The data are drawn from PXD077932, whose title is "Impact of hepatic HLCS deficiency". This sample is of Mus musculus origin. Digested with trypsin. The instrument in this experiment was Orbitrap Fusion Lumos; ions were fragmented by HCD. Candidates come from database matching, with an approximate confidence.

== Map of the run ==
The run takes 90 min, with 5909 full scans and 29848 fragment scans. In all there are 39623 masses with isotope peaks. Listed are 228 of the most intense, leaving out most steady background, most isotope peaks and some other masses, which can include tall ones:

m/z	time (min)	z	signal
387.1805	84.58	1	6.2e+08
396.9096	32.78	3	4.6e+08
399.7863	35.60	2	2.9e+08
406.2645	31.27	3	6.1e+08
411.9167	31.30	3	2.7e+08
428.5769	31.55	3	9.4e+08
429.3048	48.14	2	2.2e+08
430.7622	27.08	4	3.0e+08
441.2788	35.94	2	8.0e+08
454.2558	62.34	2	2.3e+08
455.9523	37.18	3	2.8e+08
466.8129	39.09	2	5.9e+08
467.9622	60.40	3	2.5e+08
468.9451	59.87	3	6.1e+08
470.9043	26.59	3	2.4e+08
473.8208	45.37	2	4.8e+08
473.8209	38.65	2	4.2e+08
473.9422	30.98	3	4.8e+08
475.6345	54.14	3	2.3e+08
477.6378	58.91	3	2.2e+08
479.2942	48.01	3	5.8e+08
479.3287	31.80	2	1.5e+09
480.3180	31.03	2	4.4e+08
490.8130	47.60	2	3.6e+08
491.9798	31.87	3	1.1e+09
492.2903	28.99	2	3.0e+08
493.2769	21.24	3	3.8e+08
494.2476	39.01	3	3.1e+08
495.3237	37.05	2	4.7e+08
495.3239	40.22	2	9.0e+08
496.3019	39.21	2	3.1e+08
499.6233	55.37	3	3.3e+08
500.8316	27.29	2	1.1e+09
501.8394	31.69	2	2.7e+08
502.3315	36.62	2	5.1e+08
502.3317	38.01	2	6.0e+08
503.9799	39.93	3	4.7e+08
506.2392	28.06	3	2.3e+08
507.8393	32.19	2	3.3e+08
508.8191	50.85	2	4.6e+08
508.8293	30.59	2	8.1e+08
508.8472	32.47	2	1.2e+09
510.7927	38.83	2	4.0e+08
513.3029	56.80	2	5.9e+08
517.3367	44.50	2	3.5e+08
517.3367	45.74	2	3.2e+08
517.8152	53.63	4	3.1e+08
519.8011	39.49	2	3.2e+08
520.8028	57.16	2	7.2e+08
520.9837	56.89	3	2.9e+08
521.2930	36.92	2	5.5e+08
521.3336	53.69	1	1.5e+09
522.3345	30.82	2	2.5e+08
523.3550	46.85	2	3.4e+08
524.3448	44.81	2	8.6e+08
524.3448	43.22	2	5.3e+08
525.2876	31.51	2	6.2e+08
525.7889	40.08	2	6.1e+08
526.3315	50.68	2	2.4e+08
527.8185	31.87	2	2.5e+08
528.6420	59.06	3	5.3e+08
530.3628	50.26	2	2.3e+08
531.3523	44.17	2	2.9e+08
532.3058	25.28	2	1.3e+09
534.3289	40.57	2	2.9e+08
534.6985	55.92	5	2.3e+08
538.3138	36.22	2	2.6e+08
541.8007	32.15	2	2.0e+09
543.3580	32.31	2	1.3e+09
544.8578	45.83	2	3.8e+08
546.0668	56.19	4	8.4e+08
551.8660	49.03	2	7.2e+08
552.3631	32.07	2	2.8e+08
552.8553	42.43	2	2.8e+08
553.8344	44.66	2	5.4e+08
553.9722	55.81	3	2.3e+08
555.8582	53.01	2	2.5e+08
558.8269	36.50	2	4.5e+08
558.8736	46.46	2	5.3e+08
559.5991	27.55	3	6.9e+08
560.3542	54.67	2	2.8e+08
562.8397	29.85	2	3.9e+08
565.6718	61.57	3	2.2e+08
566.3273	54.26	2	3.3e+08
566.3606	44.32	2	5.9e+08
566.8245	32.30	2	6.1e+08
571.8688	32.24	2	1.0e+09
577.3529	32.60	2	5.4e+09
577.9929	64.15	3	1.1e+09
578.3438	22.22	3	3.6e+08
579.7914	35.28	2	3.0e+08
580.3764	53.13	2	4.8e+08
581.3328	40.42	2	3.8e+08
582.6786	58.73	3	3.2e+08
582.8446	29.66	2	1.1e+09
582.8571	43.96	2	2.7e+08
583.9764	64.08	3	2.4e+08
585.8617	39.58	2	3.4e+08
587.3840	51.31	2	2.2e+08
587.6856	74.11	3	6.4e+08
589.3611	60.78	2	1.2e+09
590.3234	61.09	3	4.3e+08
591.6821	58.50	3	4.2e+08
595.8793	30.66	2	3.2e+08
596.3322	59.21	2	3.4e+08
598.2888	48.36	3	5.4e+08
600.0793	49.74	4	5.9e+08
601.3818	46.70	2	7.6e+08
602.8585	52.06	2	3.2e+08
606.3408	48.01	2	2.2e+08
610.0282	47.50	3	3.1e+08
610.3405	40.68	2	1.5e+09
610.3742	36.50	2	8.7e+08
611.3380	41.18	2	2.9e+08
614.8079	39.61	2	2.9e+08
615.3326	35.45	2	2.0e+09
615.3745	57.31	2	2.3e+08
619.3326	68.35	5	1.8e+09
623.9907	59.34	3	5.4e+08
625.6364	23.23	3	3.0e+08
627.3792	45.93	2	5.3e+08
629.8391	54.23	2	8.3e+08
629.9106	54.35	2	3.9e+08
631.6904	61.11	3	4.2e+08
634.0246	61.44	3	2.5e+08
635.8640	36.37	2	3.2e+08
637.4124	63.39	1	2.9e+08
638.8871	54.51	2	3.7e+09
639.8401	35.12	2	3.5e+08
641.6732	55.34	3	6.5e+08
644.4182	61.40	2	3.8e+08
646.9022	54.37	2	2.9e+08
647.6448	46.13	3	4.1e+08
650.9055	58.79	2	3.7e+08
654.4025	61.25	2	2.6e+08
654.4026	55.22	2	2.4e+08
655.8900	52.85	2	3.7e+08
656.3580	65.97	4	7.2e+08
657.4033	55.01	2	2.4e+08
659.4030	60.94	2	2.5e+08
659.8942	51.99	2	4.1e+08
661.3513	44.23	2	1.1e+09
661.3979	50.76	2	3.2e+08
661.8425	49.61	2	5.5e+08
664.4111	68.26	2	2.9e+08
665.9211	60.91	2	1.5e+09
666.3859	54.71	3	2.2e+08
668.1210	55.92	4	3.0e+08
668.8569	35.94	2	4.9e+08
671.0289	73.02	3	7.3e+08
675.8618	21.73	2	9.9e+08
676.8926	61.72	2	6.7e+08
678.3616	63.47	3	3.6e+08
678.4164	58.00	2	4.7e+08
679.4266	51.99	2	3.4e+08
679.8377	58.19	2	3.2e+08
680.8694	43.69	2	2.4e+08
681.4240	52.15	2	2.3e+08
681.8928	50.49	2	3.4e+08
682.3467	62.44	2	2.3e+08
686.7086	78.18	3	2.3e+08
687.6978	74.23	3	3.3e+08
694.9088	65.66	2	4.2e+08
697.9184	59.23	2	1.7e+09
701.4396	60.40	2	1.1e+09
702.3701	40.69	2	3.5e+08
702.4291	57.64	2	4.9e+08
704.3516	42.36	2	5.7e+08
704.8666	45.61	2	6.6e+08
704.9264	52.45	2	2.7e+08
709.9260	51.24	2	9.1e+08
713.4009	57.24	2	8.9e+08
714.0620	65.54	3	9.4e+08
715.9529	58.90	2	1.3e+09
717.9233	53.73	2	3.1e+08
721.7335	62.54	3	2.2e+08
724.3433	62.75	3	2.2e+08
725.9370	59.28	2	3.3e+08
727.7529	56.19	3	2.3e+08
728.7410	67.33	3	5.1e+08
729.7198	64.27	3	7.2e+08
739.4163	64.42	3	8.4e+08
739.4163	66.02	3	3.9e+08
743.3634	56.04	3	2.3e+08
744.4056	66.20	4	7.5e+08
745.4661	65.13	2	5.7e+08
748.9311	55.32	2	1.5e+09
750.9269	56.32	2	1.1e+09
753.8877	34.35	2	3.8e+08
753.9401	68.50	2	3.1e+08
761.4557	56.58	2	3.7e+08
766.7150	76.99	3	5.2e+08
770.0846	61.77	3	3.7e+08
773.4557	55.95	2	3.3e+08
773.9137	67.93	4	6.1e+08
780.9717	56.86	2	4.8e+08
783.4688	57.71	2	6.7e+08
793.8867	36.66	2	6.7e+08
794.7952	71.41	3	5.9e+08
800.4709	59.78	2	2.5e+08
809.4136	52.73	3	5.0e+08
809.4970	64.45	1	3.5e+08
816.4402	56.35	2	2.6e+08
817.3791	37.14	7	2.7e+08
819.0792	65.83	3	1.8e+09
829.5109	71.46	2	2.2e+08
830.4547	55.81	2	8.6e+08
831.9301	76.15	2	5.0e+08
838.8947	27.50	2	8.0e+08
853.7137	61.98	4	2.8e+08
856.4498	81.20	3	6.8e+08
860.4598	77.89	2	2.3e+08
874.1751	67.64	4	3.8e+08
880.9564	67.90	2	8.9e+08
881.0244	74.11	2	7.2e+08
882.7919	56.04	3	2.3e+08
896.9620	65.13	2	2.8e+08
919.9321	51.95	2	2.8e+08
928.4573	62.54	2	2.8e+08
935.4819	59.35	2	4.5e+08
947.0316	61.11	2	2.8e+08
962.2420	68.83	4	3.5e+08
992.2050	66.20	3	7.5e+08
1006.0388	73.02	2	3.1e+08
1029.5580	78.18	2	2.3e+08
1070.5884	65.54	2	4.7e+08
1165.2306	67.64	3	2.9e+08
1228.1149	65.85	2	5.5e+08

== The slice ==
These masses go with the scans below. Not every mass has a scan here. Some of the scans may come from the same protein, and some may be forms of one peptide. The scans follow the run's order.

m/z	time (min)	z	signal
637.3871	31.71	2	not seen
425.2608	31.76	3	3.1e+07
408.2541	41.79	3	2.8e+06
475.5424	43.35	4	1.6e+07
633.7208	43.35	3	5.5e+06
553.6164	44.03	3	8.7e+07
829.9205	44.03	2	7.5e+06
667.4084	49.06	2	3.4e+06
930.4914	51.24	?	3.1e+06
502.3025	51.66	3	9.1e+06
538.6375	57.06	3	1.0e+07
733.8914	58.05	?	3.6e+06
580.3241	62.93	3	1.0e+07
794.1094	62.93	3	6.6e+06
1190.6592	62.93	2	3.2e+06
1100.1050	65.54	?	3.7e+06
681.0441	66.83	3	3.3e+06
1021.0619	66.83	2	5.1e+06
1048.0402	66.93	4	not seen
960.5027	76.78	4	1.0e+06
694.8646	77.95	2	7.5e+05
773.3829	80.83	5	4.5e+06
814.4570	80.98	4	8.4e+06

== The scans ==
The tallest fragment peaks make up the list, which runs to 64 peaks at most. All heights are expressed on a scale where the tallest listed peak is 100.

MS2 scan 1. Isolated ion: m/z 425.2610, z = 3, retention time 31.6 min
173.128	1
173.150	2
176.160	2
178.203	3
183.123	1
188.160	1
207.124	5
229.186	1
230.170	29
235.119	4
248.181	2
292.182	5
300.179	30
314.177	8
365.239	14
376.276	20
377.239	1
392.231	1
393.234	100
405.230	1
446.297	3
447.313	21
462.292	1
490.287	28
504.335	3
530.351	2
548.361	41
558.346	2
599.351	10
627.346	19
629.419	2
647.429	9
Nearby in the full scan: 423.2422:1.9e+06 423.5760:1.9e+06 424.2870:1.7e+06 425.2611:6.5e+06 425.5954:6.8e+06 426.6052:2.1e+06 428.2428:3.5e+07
Match: (+229.16)-YPHVTAK(+229.16) (prob. 99%)
Protein: Cytochrome P450 2C50 (Cyp2c50, Q91X77) (or a close relative)
What each peak is:
m/z 393.23: b1
m/z 548.36: y3
m/z 230.17: whole tag
m/z 490.29: b2
m/z 447.31: y2
m/z 376.28: y1
m/z 627.35: b3
m/z 365.24: a1
m/z 599.35: a3
m/z 647.43: y4
m/z 314.18: b3^2
m/z 207.12: int. PH-28
m/z 235.12: int. PH
m/z 530.35: y3-18
m/z 629.42: y4-18
m/z 462.29: a2
m/z 405.23: b5-18^2

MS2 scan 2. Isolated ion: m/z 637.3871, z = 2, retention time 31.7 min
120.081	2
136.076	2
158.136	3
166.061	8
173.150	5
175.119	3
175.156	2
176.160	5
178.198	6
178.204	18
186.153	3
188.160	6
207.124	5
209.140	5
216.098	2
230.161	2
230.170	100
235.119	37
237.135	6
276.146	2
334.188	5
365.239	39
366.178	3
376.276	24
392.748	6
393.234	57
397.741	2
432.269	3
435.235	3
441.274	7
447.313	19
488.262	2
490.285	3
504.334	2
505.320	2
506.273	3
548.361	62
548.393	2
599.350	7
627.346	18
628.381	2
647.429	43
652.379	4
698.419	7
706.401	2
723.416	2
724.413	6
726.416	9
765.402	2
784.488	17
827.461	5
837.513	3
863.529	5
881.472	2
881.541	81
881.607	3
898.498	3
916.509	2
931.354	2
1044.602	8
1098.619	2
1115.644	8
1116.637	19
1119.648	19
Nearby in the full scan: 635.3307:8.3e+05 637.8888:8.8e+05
The same neutral mass as scan 1, in a different charge state and at about the same time. Shared peaks include scan 1's b1, b2, b3, y1, y2, y3 and y4.
Match: (+229.16)-YPHVTAK(+229.16) (prob. 99%)
Protein: Cytochrome P450 2C50 (Cyp2c50, Q91X77) (or a close relative)
What each peak is:
m/z 230.17: whole tag
m/z 881.54: y6
m/z 548.36: y3
m/z 393.23: b1
m/z 647.43: y4
m/z 365.24: a1
m/z 235.12: int. PH
m/z 376.28: y1
m/z 447.31: y2
m/z 627.35: b3
m/z 784.49: y5
m/z 726.42: b4
m/z 599.35: a3
m/z 698.42: a4
m/z 441.27: y6^2
m/z 237.14: int. HV
m/z 392.75: y5^2
m/z 334.19: int. PHV
m/z 827.46: b5
m/z 207.12: int. PH-28
m/z 863.53: y6-18
m/z 209.14: int. HV-28
m/z 898.50: b6
m/z 490.29: b2
m/z 432.27: y6-18^2
m/z 435.24: int. PHVT
m/z 506.27: int. PHVTA
m/z 628.38: p-18^2
m/z 136.08: Imm-Y

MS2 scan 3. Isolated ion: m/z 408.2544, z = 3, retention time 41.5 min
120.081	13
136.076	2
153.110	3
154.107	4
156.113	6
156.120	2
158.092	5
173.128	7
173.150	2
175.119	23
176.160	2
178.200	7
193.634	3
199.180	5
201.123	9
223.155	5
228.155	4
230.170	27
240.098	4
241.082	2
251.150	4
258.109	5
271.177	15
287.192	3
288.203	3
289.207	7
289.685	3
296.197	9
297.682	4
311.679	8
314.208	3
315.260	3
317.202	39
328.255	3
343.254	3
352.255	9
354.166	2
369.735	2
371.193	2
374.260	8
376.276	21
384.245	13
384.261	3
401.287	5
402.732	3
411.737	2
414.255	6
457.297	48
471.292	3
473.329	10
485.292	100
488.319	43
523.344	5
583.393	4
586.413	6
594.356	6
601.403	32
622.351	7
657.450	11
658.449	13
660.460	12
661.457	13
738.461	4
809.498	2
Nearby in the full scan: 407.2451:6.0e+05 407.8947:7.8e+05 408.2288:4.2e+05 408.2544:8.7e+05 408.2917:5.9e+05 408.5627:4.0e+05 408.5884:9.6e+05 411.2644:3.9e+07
Match: (+229.16)-SPAHLSLIR (prob. 99%)
Protein: Signal recognition particle subunit SRP72 (Srp72, F8VQC1)
What each peak is:
m/z 485.29: b3
m/z 457.30: a3
m/z 488.32: y4
m/z 317.20: b1
m/z 601.40: y5
m/z 230.17: whole tag
m/z 175.12: y1
m/z 271.18: y2-17
m/z 296.20: int. LSL-18
m/z 201.12: int. LS
m/z 311.68: b4^2
m/z 622.35: b4
m/z 289.21: a1
m/z 173.13: int. LS-28
m/z 594.36: a4
m/z 414.26: b2
m/z 158.09: y1-17
m/z 401.29: y3
m/z 223.16: int. HL-28
m/z 583.39: y5-18
m/z 738.46: y6
m/z 251.15: int. HL
m/z 288.20: y2
m/z 471.29: y4-17
m/z 402.73: b6-18^2
m/z 314.21: int. LSL
m/z 384.26: y3-17
m/z 411.74: b6^2
m/z 369.74: y6^2
m/z 809.50: y7

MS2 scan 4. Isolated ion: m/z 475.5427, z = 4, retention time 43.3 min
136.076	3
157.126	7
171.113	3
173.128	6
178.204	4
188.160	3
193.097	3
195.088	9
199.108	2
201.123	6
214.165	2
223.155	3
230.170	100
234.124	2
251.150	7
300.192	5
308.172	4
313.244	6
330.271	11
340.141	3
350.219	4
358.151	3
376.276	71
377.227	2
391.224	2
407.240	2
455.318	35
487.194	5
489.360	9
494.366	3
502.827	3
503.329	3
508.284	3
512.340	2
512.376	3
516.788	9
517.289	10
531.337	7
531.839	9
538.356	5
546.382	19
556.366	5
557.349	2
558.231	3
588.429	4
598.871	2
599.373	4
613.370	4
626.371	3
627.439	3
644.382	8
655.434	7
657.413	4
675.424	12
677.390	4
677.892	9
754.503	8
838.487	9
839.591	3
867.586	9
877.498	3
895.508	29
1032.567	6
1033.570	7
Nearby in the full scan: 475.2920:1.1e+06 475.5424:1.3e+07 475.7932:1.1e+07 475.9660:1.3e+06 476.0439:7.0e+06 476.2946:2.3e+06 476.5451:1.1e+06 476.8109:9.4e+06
Match: K(+229.16)PTVVLHGYEAVK(+229.16) (prob. 95%)
Protein: Cytochrome P450 2C50 (Cyp2c50, Q91X77) (or a close relative)
What each peak is:
m/z 230.17: whole tag
m/z 376.28: y1
m/z 455.32: b2
m/z 895.51: y6
m/z 546.38: y3
m/z 675.42: y4
m/z 330.27: a1
m/z 517.29: y7^2 isotope
m/z 867.59: b6
m/z 838.49: y5
m/z 516.79: y7^2
m/z 195.09: int. HG
m/z 531.84: b8^2 isotope
m/z 754.50: b5
m/z 655.43: b4
m/z 251.15: int. LH
m/z 531.34: b8^2
m/z 1033.57: y7 isotope
m/z 201.12: int. TV
m/z 173.13: int. TV-28
m/z 1032.57: y7
m/z 300.19: int. TVV
m/z 487.19: int. HGYE
m/z 556.37: b3
m/z 538.36: b3-18
m/z 350.22: int. VLH
m/z 657.41: y4-18
m/z 308.17: int. LHG
m/z 677.39: b10^2
m/z 358.15: int. HGY
m/z 136.08: Imm-Y
m/z 223.16: int. LH-28
m/z 171.11: int. AV
m/z 839.59: a6
m/z 877.50: y6-18
m/z 502.83: b7^2
m/z 627.44: a4
m/z 407.24: int. VLHG
m/z 199.11: int. PT

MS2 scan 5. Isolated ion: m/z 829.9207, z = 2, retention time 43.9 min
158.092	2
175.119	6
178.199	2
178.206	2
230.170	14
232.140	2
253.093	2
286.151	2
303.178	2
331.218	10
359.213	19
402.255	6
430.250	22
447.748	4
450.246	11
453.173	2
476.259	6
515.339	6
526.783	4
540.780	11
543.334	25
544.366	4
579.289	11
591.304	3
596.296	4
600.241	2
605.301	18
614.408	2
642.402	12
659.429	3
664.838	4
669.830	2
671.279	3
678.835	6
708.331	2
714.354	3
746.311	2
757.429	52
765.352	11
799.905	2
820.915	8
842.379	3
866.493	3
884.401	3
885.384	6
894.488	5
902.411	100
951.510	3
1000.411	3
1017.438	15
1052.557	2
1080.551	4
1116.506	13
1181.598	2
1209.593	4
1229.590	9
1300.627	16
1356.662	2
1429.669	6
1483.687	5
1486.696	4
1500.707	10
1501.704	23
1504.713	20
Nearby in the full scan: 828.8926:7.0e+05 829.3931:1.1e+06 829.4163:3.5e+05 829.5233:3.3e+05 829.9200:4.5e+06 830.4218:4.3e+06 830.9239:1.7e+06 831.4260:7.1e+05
Match: (+229.16)-EALVDHGEEFAGR (prob. 99%)
Protein: Cytochrome P450 2C50 (Cyp2c50, Q91X77) (or a close relative)
What each peak is:
m/z 902.41: y8
m/z 757.43: b5
m/z 543.33: b3
m/z 430.25: b2
m/z 359.21: b1
m/z 605.30: b9^2
m/z 1300.63: y12
m/z 1017.44: y9
m/z 230.17: whole tag
m/z 1116.51: y10
m/z 642.40: b4
m/z 579.29: y5
m/z 450.25: y4
m/z 765.35: y7
m/z 540.78: b8^2
m/z 331.22: a1
m/z 1229.59: y11
m/z 820.92: p-18^2
m/z 885.38: y8-17
m/z 402.26: a2
m/z 476.26: b7^2
m/z 515.34: a3
m/z 175.12: y1
m/z 678.84: b10^2
m/z 894.49: b6
m/z 447.75: b6^2
m/z 1080.55: b8
m/z 1209.59: b9
m/z 596.30: b9-18^2
m/z 1000.41: y9-17
m/z 951.51: b7
m/z 714.35: b11^2
m/z 884.40: y8-18
m/z 866.49: a6
m/z 1052.56: a8
m/z 453.17: int. HGEE
m/z 303.18: y3
m/z 232.14: y2
m/z 614.41: a4
m/z 158.09: y1-17
m/z 708.33: y6
m/z 669.83: b10-18^2
m/z 1356.66: b10
m/z 253.09: int. DH
m/z 286.15: y3-17
m/z 1181.60: a9

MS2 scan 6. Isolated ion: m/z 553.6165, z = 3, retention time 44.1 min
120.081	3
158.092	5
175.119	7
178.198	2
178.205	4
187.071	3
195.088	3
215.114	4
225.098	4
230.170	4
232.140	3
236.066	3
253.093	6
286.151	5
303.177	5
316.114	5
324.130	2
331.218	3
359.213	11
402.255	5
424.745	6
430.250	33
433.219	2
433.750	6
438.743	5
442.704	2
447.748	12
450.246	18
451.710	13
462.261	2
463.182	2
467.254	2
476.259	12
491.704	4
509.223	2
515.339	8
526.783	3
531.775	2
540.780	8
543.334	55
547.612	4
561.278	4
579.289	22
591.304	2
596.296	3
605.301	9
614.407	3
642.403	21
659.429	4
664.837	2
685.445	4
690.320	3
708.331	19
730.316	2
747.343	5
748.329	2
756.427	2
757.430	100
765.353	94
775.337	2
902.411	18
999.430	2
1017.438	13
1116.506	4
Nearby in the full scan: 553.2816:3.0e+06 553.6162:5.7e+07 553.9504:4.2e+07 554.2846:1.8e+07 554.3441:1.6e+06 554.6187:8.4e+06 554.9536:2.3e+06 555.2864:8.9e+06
Same neutral mass as scan 5, at another charge and at about the same time. Recurring here: scan 5's y3, y4, y5, y6, y7, y8, y9 and y10.
Match: (+229.16)-EALVDHGEEFAGR (prob. 99%)
Protein: Cytochrome P450 2C50 (Cyp2c50, Q91X77) (or a close relative)
What each peak is:
m/z 757.43: b5
m/z 765.35: y7
m/z 543.33: b3
m/z 430.25: b2
m/z 579.29: y5
m/z 642.40: b4
m/z 708.33: y6
m/z 902.41: y8
m/z 450.25: y4
m/z 451.71: y8^2
m/z 1017.44: y9
m/z 447.75: b6^2
m/z 476.26: b7^2
m/z 359.21: b1
m/z 605.30: b9^2
m/z 515.34: a3
m/z 540.78: b8^2
m/z 175.12: y1
m/z 253.09: int. DH
m/z 747.34: y7-18
m/z 316.11: int. GEE
m/z 438.74: b6-18^2
m/z 158.09: y1-17
m/z 402.26: a2
m/z 303.18: y3
m/z 286.15: y3-17
m/z 225.10: int. DH-28
m/z 547.61: p-18^3
m/z 230.17: whole tag
m/z 215.11: y2-17
m/z 561.28: y5-18
m/z 1116.51: y10
m/z 690.32: y6-18
m/z 195.09: int. HG
m/z 187.07: int. GE
m/z 232.14: y2
m/z 331.22: a1
m/z 120.08: Imm-F
m/z 614.41: a4
m/z 596.30: b9-18^2
m/z 748.33: y7-17
m/z 531.78: b8-18^2
m/z 467.25: b7-18^2
m/z 463.18: int. GEEF
m/z 433.22: y4-17
m/z 509.22: y9^2
m/z 442.70: y8-18^2
m/z 999.43: y9-18
m/z 324.13: int. HGE

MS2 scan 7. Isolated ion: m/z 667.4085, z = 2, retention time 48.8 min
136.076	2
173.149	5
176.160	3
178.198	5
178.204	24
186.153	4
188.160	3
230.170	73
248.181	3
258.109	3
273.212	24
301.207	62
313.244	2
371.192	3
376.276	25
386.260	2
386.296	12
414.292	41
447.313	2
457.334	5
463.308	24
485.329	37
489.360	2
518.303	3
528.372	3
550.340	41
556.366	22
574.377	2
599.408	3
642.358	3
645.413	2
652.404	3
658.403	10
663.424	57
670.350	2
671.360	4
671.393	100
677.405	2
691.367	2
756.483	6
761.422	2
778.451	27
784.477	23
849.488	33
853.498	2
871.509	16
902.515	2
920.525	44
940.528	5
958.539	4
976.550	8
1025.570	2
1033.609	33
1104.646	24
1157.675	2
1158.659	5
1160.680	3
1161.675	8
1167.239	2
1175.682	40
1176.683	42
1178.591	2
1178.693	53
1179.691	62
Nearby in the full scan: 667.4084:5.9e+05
Match: (+229.16)-ALEQVTSK(+229.16) (prob. 50%); else other (prob. 50%)
Protein: La ribonucleoprotein 4 (Larp4, E9Q066), if the peptide is right
What each peak is:
m/z 671.39: b4
m/z 230.17: whole tag
m/z 301.21: b1
m/z 663.42: y4
m/z 920.53: y6
m/z 414.29: b2
m/z 1033.61: y7
m/z 376.28: y1
m/z 463.31: y2
m/z 273.21: a1
m/z 871.51: b6
m/z 386.30: a2
m/z 658.40: p-18^2
m/z 940.53: b7-18
m/z 958.54: b7
m/z 371.19: int. LEQ
m/z 258.11: int. EQ
m/z 902.52: y6-18
m/z 645.41: y4-18
m/z 853.50: b6-18

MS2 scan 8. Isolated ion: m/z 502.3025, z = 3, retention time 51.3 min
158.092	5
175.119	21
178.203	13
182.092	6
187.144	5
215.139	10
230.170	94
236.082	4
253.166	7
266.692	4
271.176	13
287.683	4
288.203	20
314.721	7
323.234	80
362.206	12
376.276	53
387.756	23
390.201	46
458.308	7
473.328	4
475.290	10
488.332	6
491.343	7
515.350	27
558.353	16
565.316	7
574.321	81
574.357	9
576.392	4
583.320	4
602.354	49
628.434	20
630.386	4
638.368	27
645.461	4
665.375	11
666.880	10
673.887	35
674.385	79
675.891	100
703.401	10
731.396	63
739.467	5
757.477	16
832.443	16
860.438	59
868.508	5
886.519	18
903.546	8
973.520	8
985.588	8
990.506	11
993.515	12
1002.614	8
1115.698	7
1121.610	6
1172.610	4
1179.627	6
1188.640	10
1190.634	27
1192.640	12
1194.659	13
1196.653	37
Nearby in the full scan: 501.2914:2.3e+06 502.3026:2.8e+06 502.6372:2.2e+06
Match: (+229.16)-C(+57.02)LVEELRK(+229.16) (prob. 99%)
Protein: Cytochrome P450 2C50 (Cyp2c50, Q91X77) (or a close relative)
What each peak is:
m/z 230.17: whole tag
m/z 323.23: y3^2
m/z 731.40: b4
m/z 860.44: b5
m/z 376.28: y1
m/z 602.35: b3
m/z 390.20: b1
m/z 515.35: y2-17
m/z 387.76: y4^2
m/z 628.43: y3-17
m/z 886.52: y5-17
m/z 757.48: y4-17
m/z 558.35: y7^2
m/z 832.44: a5
m/z 362.21: a1
m/z 475.29: a2
m/z 703.40: a4
m/z 574.36: a3
m/z 1002.61: y6
m/z 973.52: b6
m/z 985.59: y6-17
m/z 903.55: y5
m/z 1115.70: y7
m/z 565.32: b7^2
m/z 314.72: y3-17^2
m/z 266.69: y2^2
m/z 645.46: y3

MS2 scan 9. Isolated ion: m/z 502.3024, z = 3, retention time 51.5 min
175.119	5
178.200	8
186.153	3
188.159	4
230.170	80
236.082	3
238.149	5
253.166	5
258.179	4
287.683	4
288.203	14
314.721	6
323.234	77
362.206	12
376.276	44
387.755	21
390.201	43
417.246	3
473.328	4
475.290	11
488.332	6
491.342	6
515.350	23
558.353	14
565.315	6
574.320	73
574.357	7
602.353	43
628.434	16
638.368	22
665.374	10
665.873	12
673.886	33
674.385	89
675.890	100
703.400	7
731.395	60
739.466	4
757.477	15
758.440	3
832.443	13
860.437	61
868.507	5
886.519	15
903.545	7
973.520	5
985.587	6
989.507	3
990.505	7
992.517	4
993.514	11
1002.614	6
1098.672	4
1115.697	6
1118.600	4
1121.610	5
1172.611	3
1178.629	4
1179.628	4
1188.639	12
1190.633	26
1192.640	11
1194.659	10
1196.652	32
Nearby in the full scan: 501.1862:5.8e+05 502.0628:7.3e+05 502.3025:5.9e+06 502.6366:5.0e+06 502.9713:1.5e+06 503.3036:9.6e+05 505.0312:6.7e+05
The same precursor as scan 8 and at about the same time. The peaks in common include scan 8's b7^2, y1, y3^2, y4^2, y5, y6, y7 and y7^2.
Match: (+229.16)-C(+57.02)LVEELRK(+229.16) (prob. 99%)
Protein: Cytochrome P450 2C50 (Cyp2c50, Q91X77) (or a close relative)
What each peak is:
m/z 230.17: whole tag
m/z 323.23: y3^2
m/z 860.44: b5
m/z 731.40: b4
m/z 376.28: y1
m/z 390.20: b1
m/z 602.35: b3
m/z 515.35: y2-17
m/z 387.76: y4^2
m/z 628.43: y3-17
m/z 757.48: y4-17
m/z 886.52: y5-17
m/z 558.35: y7^2
m/z 832.44: a5
m/z 362.21: a1
m/z 475.29: a2
m/z 903.55: y5
m/z 703.40: a4
m/z 574.36: a3
m/z 985.59: y6-17
m/z 1002.61: y6
m/z 1115.70: y7
m/z 565.32: b7^2
m/z 314.72: y3-17^2
m/z 973.52: b6
m/z 258.18: y2-17^2
m/z 1098.67: y7-17

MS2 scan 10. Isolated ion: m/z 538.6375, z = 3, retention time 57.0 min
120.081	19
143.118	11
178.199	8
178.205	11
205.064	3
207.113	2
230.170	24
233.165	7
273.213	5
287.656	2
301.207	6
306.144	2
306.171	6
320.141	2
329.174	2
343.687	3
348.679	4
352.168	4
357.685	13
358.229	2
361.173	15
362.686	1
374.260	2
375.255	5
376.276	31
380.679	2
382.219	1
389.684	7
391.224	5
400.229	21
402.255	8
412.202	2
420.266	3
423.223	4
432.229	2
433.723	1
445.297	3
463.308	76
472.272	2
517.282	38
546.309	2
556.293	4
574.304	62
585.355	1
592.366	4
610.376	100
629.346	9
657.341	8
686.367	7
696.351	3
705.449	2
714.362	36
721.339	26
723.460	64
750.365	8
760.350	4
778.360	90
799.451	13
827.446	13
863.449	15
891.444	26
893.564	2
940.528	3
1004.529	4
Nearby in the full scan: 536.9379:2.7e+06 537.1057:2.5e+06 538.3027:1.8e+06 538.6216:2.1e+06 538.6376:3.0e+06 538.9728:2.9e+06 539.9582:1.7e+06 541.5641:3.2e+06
Match: (+229.16)-ATN(+0.98)GM(+15.99)GIIFSK(+229.16) (prob. 99%)
Protein: Cytochrome P450 2C50 (Cyp2c50, Q91X77)
What each peak is:
m/z 610.38: y3
m/z 778.36: b6
m/z 463.31: y2
m/z 723.46: y4
m/z 574.30: b4
m/z 517.28: b3
m/z 714.36: b6-64
m/z 376.28: y1
m/z 891.44: b7
m/z 721.34: b5
m/z 230.17: whole tag
m/z 120.08: Imm-F
m/z 863.45: a7
m/z 827.45: b7-64
m/z 402.26: b2
m/z 750.37: a6
m/z 657.34: b5-64
m/z 301.21: b1
m/z 273.21: a1
m/z 592.37: y3-18
m/z 556.29: b4-18
m/z 760.35: b6-18
m/z 1004.53: b8
m/z 445.30: y2-18
m/z 940.53: b8-64
m/z 205.06: int. GM(+15.99)
m/z 705.45: y4-18
m/z 893.56: y6
m/z 546.31: a4
m/z 374.26: a2

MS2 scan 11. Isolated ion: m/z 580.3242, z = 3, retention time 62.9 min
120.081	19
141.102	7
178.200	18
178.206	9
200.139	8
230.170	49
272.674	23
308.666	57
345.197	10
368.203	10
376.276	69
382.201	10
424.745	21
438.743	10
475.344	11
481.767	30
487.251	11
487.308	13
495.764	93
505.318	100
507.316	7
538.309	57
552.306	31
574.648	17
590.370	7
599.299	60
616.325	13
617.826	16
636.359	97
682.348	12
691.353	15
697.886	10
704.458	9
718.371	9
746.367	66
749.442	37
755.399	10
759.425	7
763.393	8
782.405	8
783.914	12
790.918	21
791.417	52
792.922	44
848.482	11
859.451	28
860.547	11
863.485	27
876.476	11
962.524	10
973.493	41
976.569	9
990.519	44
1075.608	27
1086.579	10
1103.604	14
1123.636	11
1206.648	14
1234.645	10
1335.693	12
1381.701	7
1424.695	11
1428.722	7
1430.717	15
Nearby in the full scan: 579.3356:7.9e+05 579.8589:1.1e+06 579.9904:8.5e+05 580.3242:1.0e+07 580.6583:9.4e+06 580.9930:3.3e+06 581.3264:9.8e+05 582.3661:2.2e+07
Match: (+229.16)-DRDFLNLMEK(+229.16) (prob. 99%)
Protein: Cytochrome P450 2C50 (Cyp2c50, Q91X77) (or a close relative)
What each peak is:
m/z 505.32: y2
m/z 636.36: y3
m/z 495.76: b6^2
m/z 376.28: y1
m/z 746.37: b4-17
m/z 599.30: b3-17
m/z 308.67: b3^2
m/z 230.17: whole tag
m/z 990.52: b6
m/z 973.49: b6-17
m/z 749.44: y4
m/z 552.31: b7^2
m/z 859.45: b5-17
m/z 863.49: y5
m/z 1075.61: a7
m/z 120.08: Imm-F
m/z 574.65: p-17^3
m/z 617.83: b8^2
m/z 1206.65: a8
m/z 1103.60: b7
m/z 487.31: y2-18
m/z 616.33: b3
m/z 682.35: b9^2
m/z 848.48: a5
m/z 1123.64: y7
m/z 487.25: b6-17^2
m/z 876.48: b5
m/z 438.74: b5^2
m/z 1234.65: b8
m/z 382.20: b4^2
m/z 1086.58: b7-17
m/z 345.20: b1
m/z 697.89: y9^2
m/z 962.52: a6
m/z 976.57: y6
m/z 763.39: b4

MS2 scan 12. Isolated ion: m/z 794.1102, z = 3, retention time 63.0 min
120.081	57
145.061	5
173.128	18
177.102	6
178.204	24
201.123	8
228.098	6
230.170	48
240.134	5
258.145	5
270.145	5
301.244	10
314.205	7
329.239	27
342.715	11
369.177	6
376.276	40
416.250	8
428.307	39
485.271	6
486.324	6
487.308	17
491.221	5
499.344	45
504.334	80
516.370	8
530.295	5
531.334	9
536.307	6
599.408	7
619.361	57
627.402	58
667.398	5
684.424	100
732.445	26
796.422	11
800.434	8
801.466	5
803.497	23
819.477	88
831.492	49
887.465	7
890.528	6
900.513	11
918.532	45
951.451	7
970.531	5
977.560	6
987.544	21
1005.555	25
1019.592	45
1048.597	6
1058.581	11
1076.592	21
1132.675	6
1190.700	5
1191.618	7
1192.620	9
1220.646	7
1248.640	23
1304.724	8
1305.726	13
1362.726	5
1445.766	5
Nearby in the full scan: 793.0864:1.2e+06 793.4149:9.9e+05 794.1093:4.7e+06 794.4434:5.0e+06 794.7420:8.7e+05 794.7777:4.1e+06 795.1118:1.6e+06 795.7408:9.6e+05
Match: (+229.16)-VVAQGFSSAN(+0.98)GITVSLDQK(+229.16) (prob. 98%)
Protein: Serum paraoxonase/lactonase 3 (Pon3, Q62087)
What each peak is:
m/z 684.42: b5
m/z 819.48: y5
m/z 504.33: y2
m/z 627.40: b4
m/z 120.08: Imm-F
m/z 619.36: y3
m/z 831.49: b6
m/z 230.17: whole tag
m/z 499.34: b3
m/z 1019.59: y7
m/z 918.53: b7
m/z 376.28: y1
m/z 428.31: b2
m/z 329.24: b1
m/z 732.45: y4
m/z 1005.56: b8
m/z 803.50: a6
m/z 1248.64: b11
m/z 987.54: b8-18
m/z 1076.59: b9
m/z 173.13: int. TV-28
m/z 487.31: y2-17
m/z 1305.73: y10 isotope
m/z 1058.58: b9-18
m/z 900.51: b7-18
m/z 301.24: a1
m/z 1192.62: b10 isotope
m/z 1304.72: y10
m/z 201.12: int. TV
m/z 599.41: a4
m/z 1191.62: b10
m/z 1220.65: a11
m/z 314.21: int. ITV
m/z 1048.60: a9
m/z 1132.68: y8
m/z 486.32: y2-18
m/z 890.53: a7
m/z 977.56: a8
m/z 667.40: b5-17
m/z 801.47: y5-18

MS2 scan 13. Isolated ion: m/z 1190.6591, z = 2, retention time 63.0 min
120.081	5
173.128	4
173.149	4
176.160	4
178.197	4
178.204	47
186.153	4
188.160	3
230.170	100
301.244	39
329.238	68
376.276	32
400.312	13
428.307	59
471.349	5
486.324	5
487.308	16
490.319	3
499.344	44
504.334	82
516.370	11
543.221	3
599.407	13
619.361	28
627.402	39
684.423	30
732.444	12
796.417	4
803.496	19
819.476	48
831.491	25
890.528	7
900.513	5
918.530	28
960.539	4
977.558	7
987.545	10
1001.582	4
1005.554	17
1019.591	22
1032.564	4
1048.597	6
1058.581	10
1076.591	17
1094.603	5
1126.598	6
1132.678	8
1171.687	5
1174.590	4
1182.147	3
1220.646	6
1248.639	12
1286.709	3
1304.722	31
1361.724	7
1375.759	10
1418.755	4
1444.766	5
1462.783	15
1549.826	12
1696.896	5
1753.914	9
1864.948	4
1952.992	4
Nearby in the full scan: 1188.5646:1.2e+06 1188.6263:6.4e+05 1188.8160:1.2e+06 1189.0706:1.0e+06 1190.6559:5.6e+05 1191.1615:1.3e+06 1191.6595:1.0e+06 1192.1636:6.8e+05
Same neutral mass as scan 12, in a different charge state and at about the same time. Shared peaks include scan 12's y1, y2, y3, y4, y5, y7, y8 and y10.
Match: (+229.16)-VVAQGFSSAN(+0.98)GITVSLDQK(+229.16) (prob. 98%)
Protein: Serum paraoxonase/lactonase 3 (Pon3, Q62087)
What each peak is:
m/z 230.17: whole tag
m/z 504.33: y2
m/z 329.24: b1
m/z 428.31: b2
m/z 819.48: y5
m/z 499.34: b3
m/z 627.40: b4
m/z 301.24: a1
m/z 376.28: y1
m/z 1304.72: y10
m/z 684.42: b5
m/z 619.36: y3
m/z 918.53: b7
m/z 831.49: b6
m/z 1019.59: y7
m/z 803.50: a6
m/z 1076.59: b9
m/z 1005.55: b8
m/z 487.31: y2-17
m/z 1462.78: b13
m/z 400.31: a2
m/z 599.41: a4
m/z 732.44: y4
m/z 1248.64: b11
m/z 1549.83: y13
m/z 1375.76: y11
m/z 1058.58: b9-18
m/z 987.55: b8-18
m/z 1753.91: y15
m/z 1132.68: y8
m/z 977.56: a8
m/z 1361.72: b12
m/z 890.53: a7
m/z 1048.60: a9
m/z 1220.65: a11
m/z 120.08: Imm-F
m/z 471.35: a3
m/z 1171.69: y9-18
m/z 1696.90: y14
m/z 900.51: b7-18
m/z 486.32: y2-18
m/z 1444.77: b13-18
m/z 1001.58: y7-18
m/z 1174.59: b10-17
m/z 1864.95: y16-17
m/z 1286.71: y10-18
m/z 1182.15: p-17^2

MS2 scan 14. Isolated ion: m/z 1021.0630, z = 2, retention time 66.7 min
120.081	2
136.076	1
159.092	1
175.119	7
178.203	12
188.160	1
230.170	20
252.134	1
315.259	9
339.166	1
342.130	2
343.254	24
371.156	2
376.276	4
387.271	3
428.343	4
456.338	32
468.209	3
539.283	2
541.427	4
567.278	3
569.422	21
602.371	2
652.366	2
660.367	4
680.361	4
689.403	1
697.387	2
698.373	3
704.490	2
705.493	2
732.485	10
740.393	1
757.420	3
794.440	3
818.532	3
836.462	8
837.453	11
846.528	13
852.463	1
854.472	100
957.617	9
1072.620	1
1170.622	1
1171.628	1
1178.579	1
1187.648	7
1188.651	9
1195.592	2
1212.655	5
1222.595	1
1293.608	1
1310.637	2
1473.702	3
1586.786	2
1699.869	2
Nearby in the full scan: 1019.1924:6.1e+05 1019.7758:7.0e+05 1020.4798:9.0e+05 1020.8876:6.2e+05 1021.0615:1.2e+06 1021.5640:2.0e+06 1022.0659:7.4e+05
Match: (+229.16)-LLIYNPEDPPGSEVLR (prob. 99%)
Protein: Serum paraoxonase/lactonase 3 (Pon3, Q62087)
What each peak is:
m/z 854.47: y8
m/z 456.34: b2
m/z 343.25: b1
m/z 569.42: b3
m/z 230.17: whole tag
m/z 846.53: b5
m/z 837.45: y8-17
m/z 732.49: b4
m/z 1188.65: b8 isotope
m/z 315.26: a1
m/z 836.46: y8-18
m/z 1187.65: b8
m/z 175.12: y1
m/z 428.34: a2
m/z 541.43: a3
m/z 660.37: y6
m/z 567.28: int. PPGSEV
m/z 387.27: y3
m/z 468.21: int. PPGSE
m/z 757.42: y7
m/z 818.53: a5
m/z 1195.59: y11
m/z 342.13: int. PED
m/z 704.49: a4
m/z 371.16: int. PGSE
m/z 1072.62: b7
m/z 136.08: Imm-Y
m/z 252.13: int. PPG
m/z 740.39: y7-17
m/z 1171.63: b8-17 isotope
m/z 1170.62: b8-17
m/z 1178.58: y11-17
m/z 339.17: int. PPGS

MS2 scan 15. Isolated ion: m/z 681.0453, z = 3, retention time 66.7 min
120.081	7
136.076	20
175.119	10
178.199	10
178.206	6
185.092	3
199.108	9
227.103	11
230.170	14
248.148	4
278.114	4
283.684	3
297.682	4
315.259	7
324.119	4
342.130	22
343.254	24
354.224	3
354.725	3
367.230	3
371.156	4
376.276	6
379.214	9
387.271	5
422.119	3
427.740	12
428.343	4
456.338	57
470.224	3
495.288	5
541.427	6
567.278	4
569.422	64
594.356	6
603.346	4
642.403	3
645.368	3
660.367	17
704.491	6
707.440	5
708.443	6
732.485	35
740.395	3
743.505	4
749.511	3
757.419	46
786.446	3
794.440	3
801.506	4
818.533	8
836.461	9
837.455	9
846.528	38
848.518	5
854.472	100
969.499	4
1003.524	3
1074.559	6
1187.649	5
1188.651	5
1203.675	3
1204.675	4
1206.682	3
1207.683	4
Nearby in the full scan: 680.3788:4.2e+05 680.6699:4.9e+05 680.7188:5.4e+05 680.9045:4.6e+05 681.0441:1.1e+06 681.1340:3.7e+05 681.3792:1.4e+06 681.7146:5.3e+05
The same neutral mass as scan 14, in a different charge state and at about the same time. Recurring here: scan 14's b4, b5, b8, y1, y3, y6, y7 and y8.
Match: (+229.16)-LLIYNPEDPPGSEVLR (prob. 99%)
Protein: Serum paraoxonase/lactonase 3 (Pon3, Q62087)
What each peak is:
m/z 854.47: y8
m/z 569.42: b3
m/z 456.34: b2
m/z 757.42: y7
m/z 846.53: b5
m/z 732.49: b4
m/z 343.25: b1
m/z 342.13: int. PED
m/z 136.08: Imm-Y
m/z 660.37: y6
m/z 230.17: whole tag
m/z 427.74: y8^2
m/z 227.10: int. PE
m/z 175.12: y1
m/z 836.46: y8-18
m/z 199.11: int. PE-28
m/z 379.21: y7^2
m/z 818.53: a5
m/z 315.26: a1
m/z 704.49: a4
m/z 541.43: a3
m/z 387.27: y3
m/z 1188.65: b8 isotope
m/z 1187.65: b8
m/z 278.11: int. YN
m/z 428.34: a2
m/z 324.12: int. PED-18
m/z 371.16: int. PGSE
m/z 603.35: y5
m/z 969.50: y9
m/z 567.28: int. PPGSEV
m/z 740.40: y7-17
m/z 470.22: int. PGSEV

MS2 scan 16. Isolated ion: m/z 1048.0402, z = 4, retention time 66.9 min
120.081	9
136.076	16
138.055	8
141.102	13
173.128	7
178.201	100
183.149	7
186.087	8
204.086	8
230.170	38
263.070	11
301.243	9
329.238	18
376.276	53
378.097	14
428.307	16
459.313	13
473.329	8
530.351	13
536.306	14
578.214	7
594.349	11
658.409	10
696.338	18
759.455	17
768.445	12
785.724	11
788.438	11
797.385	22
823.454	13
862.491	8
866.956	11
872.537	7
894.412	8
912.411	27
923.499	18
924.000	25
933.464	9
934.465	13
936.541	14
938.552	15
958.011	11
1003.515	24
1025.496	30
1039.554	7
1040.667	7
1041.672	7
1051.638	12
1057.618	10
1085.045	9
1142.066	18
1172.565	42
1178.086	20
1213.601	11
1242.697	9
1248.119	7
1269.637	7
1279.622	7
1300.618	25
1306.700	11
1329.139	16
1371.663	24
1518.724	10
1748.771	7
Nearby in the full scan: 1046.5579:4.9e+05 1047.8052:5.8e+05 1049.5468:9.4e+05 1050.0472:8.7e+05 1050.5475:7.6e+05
Match: (+229.16)-VVPENLGLQEGTHELC(+57.02)YNAAC(+57.02)ALIGQGQLTQAM(+15.99)K(+229.16) selected as M+1 (prob. 85%); else other (prob. 15%)
Protein: Signal recognition particle subunit SRP72 (Srp72, F8VQC1)
What each peak is:
m/z 376.28: y1
m/z 230.17: whole tag
m/z 924.00: b15^2 isotope
m/z 1003.52: b16^2
m/z 1142.07: b18^2
m/z 329.24: b1
m/z 923.50: b15^2
m/z 759.46: y5-64
m/z 136.08: Imm-Y
m/z 428.31: b2
m/z 938.55: b7
m/z 936.54: y6
m/z 459.31: y2-64
m/z 530.35: y3-64
m/z 823.45: y5
m/z 1051.64: b8
m/z 768.45: b5
m/z 1306.70: y10
m/z 594.35: y3
m/z 866.96: b14^2
m/z 1057.62: y8-64
m/z 658.41: y4-64
m/z 301.24: a1
m/z 1242.70: y10-64
m/z 1085.05: b17^2
m/z 872.54: y6-64

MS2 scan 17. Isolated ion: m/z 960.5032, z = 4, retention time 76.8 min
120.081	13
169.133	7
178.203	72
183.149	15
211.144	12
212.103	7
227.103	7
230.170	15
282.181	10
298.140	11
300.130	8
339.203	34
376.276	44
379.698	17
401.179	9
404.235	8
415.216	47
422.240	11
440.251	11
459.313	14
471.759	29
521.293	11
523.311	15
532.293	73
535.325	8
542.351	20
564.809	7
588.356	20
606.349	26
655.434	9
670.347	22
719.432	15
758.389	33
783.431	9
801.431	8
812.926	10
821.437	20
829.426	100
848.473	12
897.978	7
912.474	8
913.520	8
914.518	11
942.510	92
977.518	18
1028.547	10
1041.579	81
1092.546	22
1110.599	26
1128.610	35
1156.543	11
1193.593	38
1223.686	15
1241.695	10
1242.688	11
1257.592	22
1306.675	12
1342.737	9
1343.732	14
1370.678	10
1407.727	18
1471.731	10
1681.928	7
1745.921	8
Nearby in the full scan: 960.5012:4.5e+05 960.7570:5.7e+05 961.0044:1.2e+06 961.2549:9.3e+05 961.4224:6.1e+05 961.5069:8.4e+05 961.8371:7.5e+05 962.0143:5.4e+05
Match: (+229.16)-SSQPEALVSLTNNAVAFAPLQTLTDEEIM(+15.99)M(+15.99)K(+229.16) (prob. 99%)
Protein: Short/branched chain specific acyl-CoA dehydrogenase, mitochondrial (Acadsb, Q9DBL1)
What each peak is:
m/z 829.43: b6
m/z 942.51: b7
m/z 1041.58: b8
m/z 532.29: b3
m/z 376.28: y1
m/z 1193.59: y8-64
m/z 1128.61: b9
m/z 339.20: int. PLQ
m/z 758.39: b5
m/z 1110.60: b9-18
m/z 606.35: y3-64
m/z 1257.59: y8
m/z 1092.55: y7-64
m/z 670.35: y3
m/z 977.52: y6-64
m/z 1407.73: y10-64
m/z 719.43: y4-64
m/z 1223.69: b10-18
m/z 230.17: whole tag
m/z 183.15: int. PL-28
m/z 523.31: y2
m/z 1343.73: b11 isotope
m/z 459.31: y2-64
m/z 120.08: Imm-F
m/z 848.47: y5-64
m/z 211.14: int. PL
m/z 1306.68: y9-64
m/z 914.52: a7
m/z 1156.54: y7
m/z 1242.69: b10 isotope
m/z 298.14: int. PEA
m/z 440.25: int. PLQT
m/z 1370.68: y9
m/z 1241.70: b10
m/z 1471.73: y10
m/z 282.18: int. APL
m/z 1342.74: b11
m/z 401.18: int. TNNA
m/z 783.43: y4
m/z 1745.92: y13-64
m/z 801.43: a6
m/z 912.47: y5
m/z 300.13: int. NNA
m/z 404.24: b2
m/z 227.10: int. PE

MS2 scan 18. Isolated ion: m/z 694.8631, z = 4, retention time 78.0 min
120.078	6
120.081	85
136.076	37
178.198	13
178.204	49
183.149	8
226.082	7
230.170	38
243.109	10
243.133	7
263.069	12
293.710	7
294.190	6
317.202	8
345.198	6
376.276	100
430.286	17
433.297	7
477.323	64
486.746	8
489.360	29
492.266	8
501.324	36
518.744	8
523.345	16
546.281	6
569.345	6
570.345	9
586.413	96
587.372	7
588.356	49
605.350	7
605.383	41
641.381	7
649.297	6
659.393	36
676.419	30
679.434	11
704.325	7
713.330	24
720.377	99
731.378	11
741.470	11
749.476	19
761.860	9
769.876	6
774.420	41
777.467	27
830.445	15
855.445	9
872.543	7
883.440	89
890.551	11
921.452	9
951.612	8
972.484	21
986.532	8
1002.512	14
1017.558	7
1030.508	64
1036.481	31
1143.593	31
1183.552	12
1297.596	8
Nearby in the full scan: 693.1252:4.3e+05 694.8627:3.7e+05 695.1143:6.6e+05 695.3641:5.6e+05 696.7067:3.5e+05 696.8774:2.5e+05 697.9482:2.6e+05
Match: (+229.16)-DFIDYFLIN(+0.98)GGQENGNYPLK(+229.16) (prob. 55%); else (+229.16)-DFIDYFLINGGQEN(+0.98)GNYPLK(+229.16) (prob. 25%); else other (prob. 20%)
Protein: Cytochrome P450 2C50 (Cyp2c50, Q91X77), if the peptide is right
What each peak is (first sequence):
m/z 376.28: y1
m/z 720.38: b4
m/z 586.41: y3
m/z 883.44: b5
m/z 120.08: Imm-F
m/z 1030.51: b6
m/z 230.17: whole tag
m/z 136.08: Imm-Y
m/z 1143.59: b7
m/z 489.36: y2
m/z 749.48: y4
m/z 1002.51: a6
m/z 243.11: int. GGQ
m/z 855.45: a5
m/z 492.27: b2
m/z 317.20: a1
m/z 293.71: y3^2
m/z 605.35: b3
m/z 1017.56: y7-17
m/z 345.20: b1
Probably mixed in: (+229.16)-SIASADM(+15.99)DFNQLEAFLTAQTK(+229.16)/4 at m/z 694.61, with b2 430.29, y2 477.32, b3 501.32, b4 588.36, y3 605.38, b5 659.39, y4 676.42, b6 774.42, y5 777.47, y6 890.55, b7 921.45, b8 1036.48, b9 1183.55, b10 1297.60

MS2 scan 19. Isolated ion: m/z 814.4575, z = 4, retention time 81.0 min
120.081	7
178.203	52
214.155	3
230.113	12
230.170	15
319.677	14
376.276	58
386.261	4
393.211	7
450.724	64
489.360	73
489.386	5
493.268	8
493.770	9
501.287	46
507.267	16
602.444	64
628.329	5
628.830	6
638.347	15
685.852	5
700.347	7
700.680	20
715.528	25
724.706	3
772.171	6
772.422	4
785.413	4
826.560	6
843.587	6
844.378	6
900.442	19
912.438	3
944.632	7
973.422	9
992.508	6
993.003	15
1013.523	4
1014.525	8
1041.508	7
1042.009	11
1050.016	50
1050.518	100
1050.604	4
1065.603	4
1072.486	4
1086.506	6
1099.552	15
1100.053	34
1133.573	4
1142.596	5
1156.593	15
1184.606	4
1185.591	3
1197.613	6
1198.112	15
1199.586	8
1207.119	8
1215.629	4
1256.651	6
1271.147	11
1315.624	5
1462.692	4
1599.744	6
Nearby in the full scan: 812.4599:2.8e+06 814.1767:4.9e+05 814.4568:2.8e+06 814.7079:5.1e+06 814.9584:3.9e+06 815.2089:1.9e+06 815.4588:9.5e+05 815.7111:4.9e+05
Match: (+229.16)-GVDHFDIIENLTREDDVLTQIILK(+229.16) (prob. 99%)
Protein: Kynurenine formamidase (Afmid, Q8K4H1)
What each peak is:
m/z 1050.52: b16^2 isotope
m/z 489.36: y2
m/z 450.72: b6^2
m/z 602.44: y3
m/z 376.28: y1
m/z 1050.02: b16^2
m/z 501.29: b3
m/z 1100.05: b17^2 isotope
m/z 715.53: y4
m/z 900.44: b6
m/z 507.27: b7^2
m/z 638.35: b4
m/z 1099.55: b17^2
m/z 230.17: whole tag
m/z 1198.11: b19-17^2
m/z 319.68: b4^2
m/z 230.11: int. TQ
m/z 1042.01: b16-17^2 isotope
m/z 944.63: y6
m/z 393.21: b5^2
m/z 120.08: Imm-F
m/z 700.35: b16^3
m/z 1041.51: b16-17^2
m/z 843.59: y5
m/z 826.56: y5-17
m/z 992.51: b15^2
m/z 628.83: b9^2 isotope
m/z 1197.61: b19-18^2
m/z 628.33: b9^2
m/z 785.41: b5
m/z 1013.52: b7
m/z 386.26: b2

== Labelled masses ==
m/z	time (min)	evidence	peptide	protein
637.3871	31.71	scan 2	(+229.16)-YPHVTAK(+229.16)	Cyp2c50 (or a close relative)
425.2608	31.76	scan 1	(+229.16)-YPHVTAK(+229.16)	Cyp2c50 (or a close relative)
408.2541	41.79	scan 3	(+229.16)-SPAHLSLIR	Srp72
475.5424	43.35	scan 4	K(+229.16)PTVVLHGYEAVK(+229.16)	Cyp2c50 (or a close relative)
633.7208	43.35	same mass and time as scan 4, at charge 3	K(+229.16)PTVVLHGYEAVK(+229.16)	Cyp2c50 (or a close relative)
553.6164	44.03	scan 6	(+229.16)-EALVDHGEEFAGR	Cyp2c50 (or a close relative)
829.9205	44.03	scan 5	(+229.16)-EALVDHGEEFAGR	Cyp2c50 (or a close relative)
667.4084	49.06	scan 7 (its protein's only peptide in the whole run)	(+229.16)-ALEQVTSK(+229.16) (uncertain)	Larp4, if the peptide is right (rests on one peptide)
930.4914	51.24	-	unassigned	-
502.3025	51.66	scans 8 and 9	(+229.16)-C(+57.02)LVEELRK(+229.16)	Cyp2c50 (or a close relative)
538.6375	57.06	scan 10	(+229.16)-ATN(+0.98)GM(+15.99)GIIFSK(+229.16)	Cyp2c50
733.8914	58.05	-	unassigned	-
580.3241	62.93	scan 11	(+229.16)-DRDFLNLMEK(+229.16)	Cyp2c50 (or a close relative)
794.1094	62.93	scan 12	(+229.16)-VVAQGFSSAN(+0.98)GITVSLDQK(+229.16)	Pon3
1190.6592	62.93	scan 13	(+229.16)-VVAQGFSSAN(+0.98)GITVSLDQK(+229.16)	Pon3
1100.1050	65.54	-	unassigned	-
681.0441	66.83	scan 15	(+229.16)-LLIYNPEDPPGSEVLR	Pon3
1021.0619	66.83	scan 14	(+229.16)-LLIYNPEDPPGSEVLR	Pon3
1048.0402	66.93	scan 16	(+229.16)-VVPENLGLQEGTHELC(+57.02)YNAAC(+57.02)ALIGQGQLTQAM(+15.99)K(+229.16) selected as M+1	Srp72
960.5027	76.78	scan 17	(+229.16)-SSQPEALVSLTNNAVAFAPLQTLTDEEIM(+15.99)M(+15.99)K(+229.16)	Acadsb
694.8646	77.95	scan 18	(+229.16)-DFIDYFLIN(+0.98)GGQENGNYPLK(+229.16) (uncertain)	Cyp2c50, if the peptide is right
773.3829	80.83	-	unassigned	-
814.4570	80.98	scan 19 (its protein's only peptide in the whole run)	(+229.16)-GVDHFDIIENLTREDDVLTQIILK(+229.16)	Afmid (rests on one peptide)

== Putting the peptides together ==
- Scans 1, 2, 4, 5, 6, 8, 9, 10 and 11: 6 peptides of Cytochrome P450 2C50 (Cyp2c50, Q91X77). These scans cover residues 72-97, 106-116, 151-158, 191-200 and 316-322 of its 490 residues. 5 of the peptides could also come from a close relative. Scan 18 may belong here too.
- Scans 3 and 16: 2 peptides of Signal recognition particle subunit SRP72 (Srp72, F8VQC1). These scans cover residues 164-197 and 443-451 of its 671 residues.
- Scans 12, 13, 14 and 15: 2 peptides of Serum paraoxonase/lactonase 3 (Pon3, Q62087). These scans cover residues 214-232 and 290-305 of its 354 residues.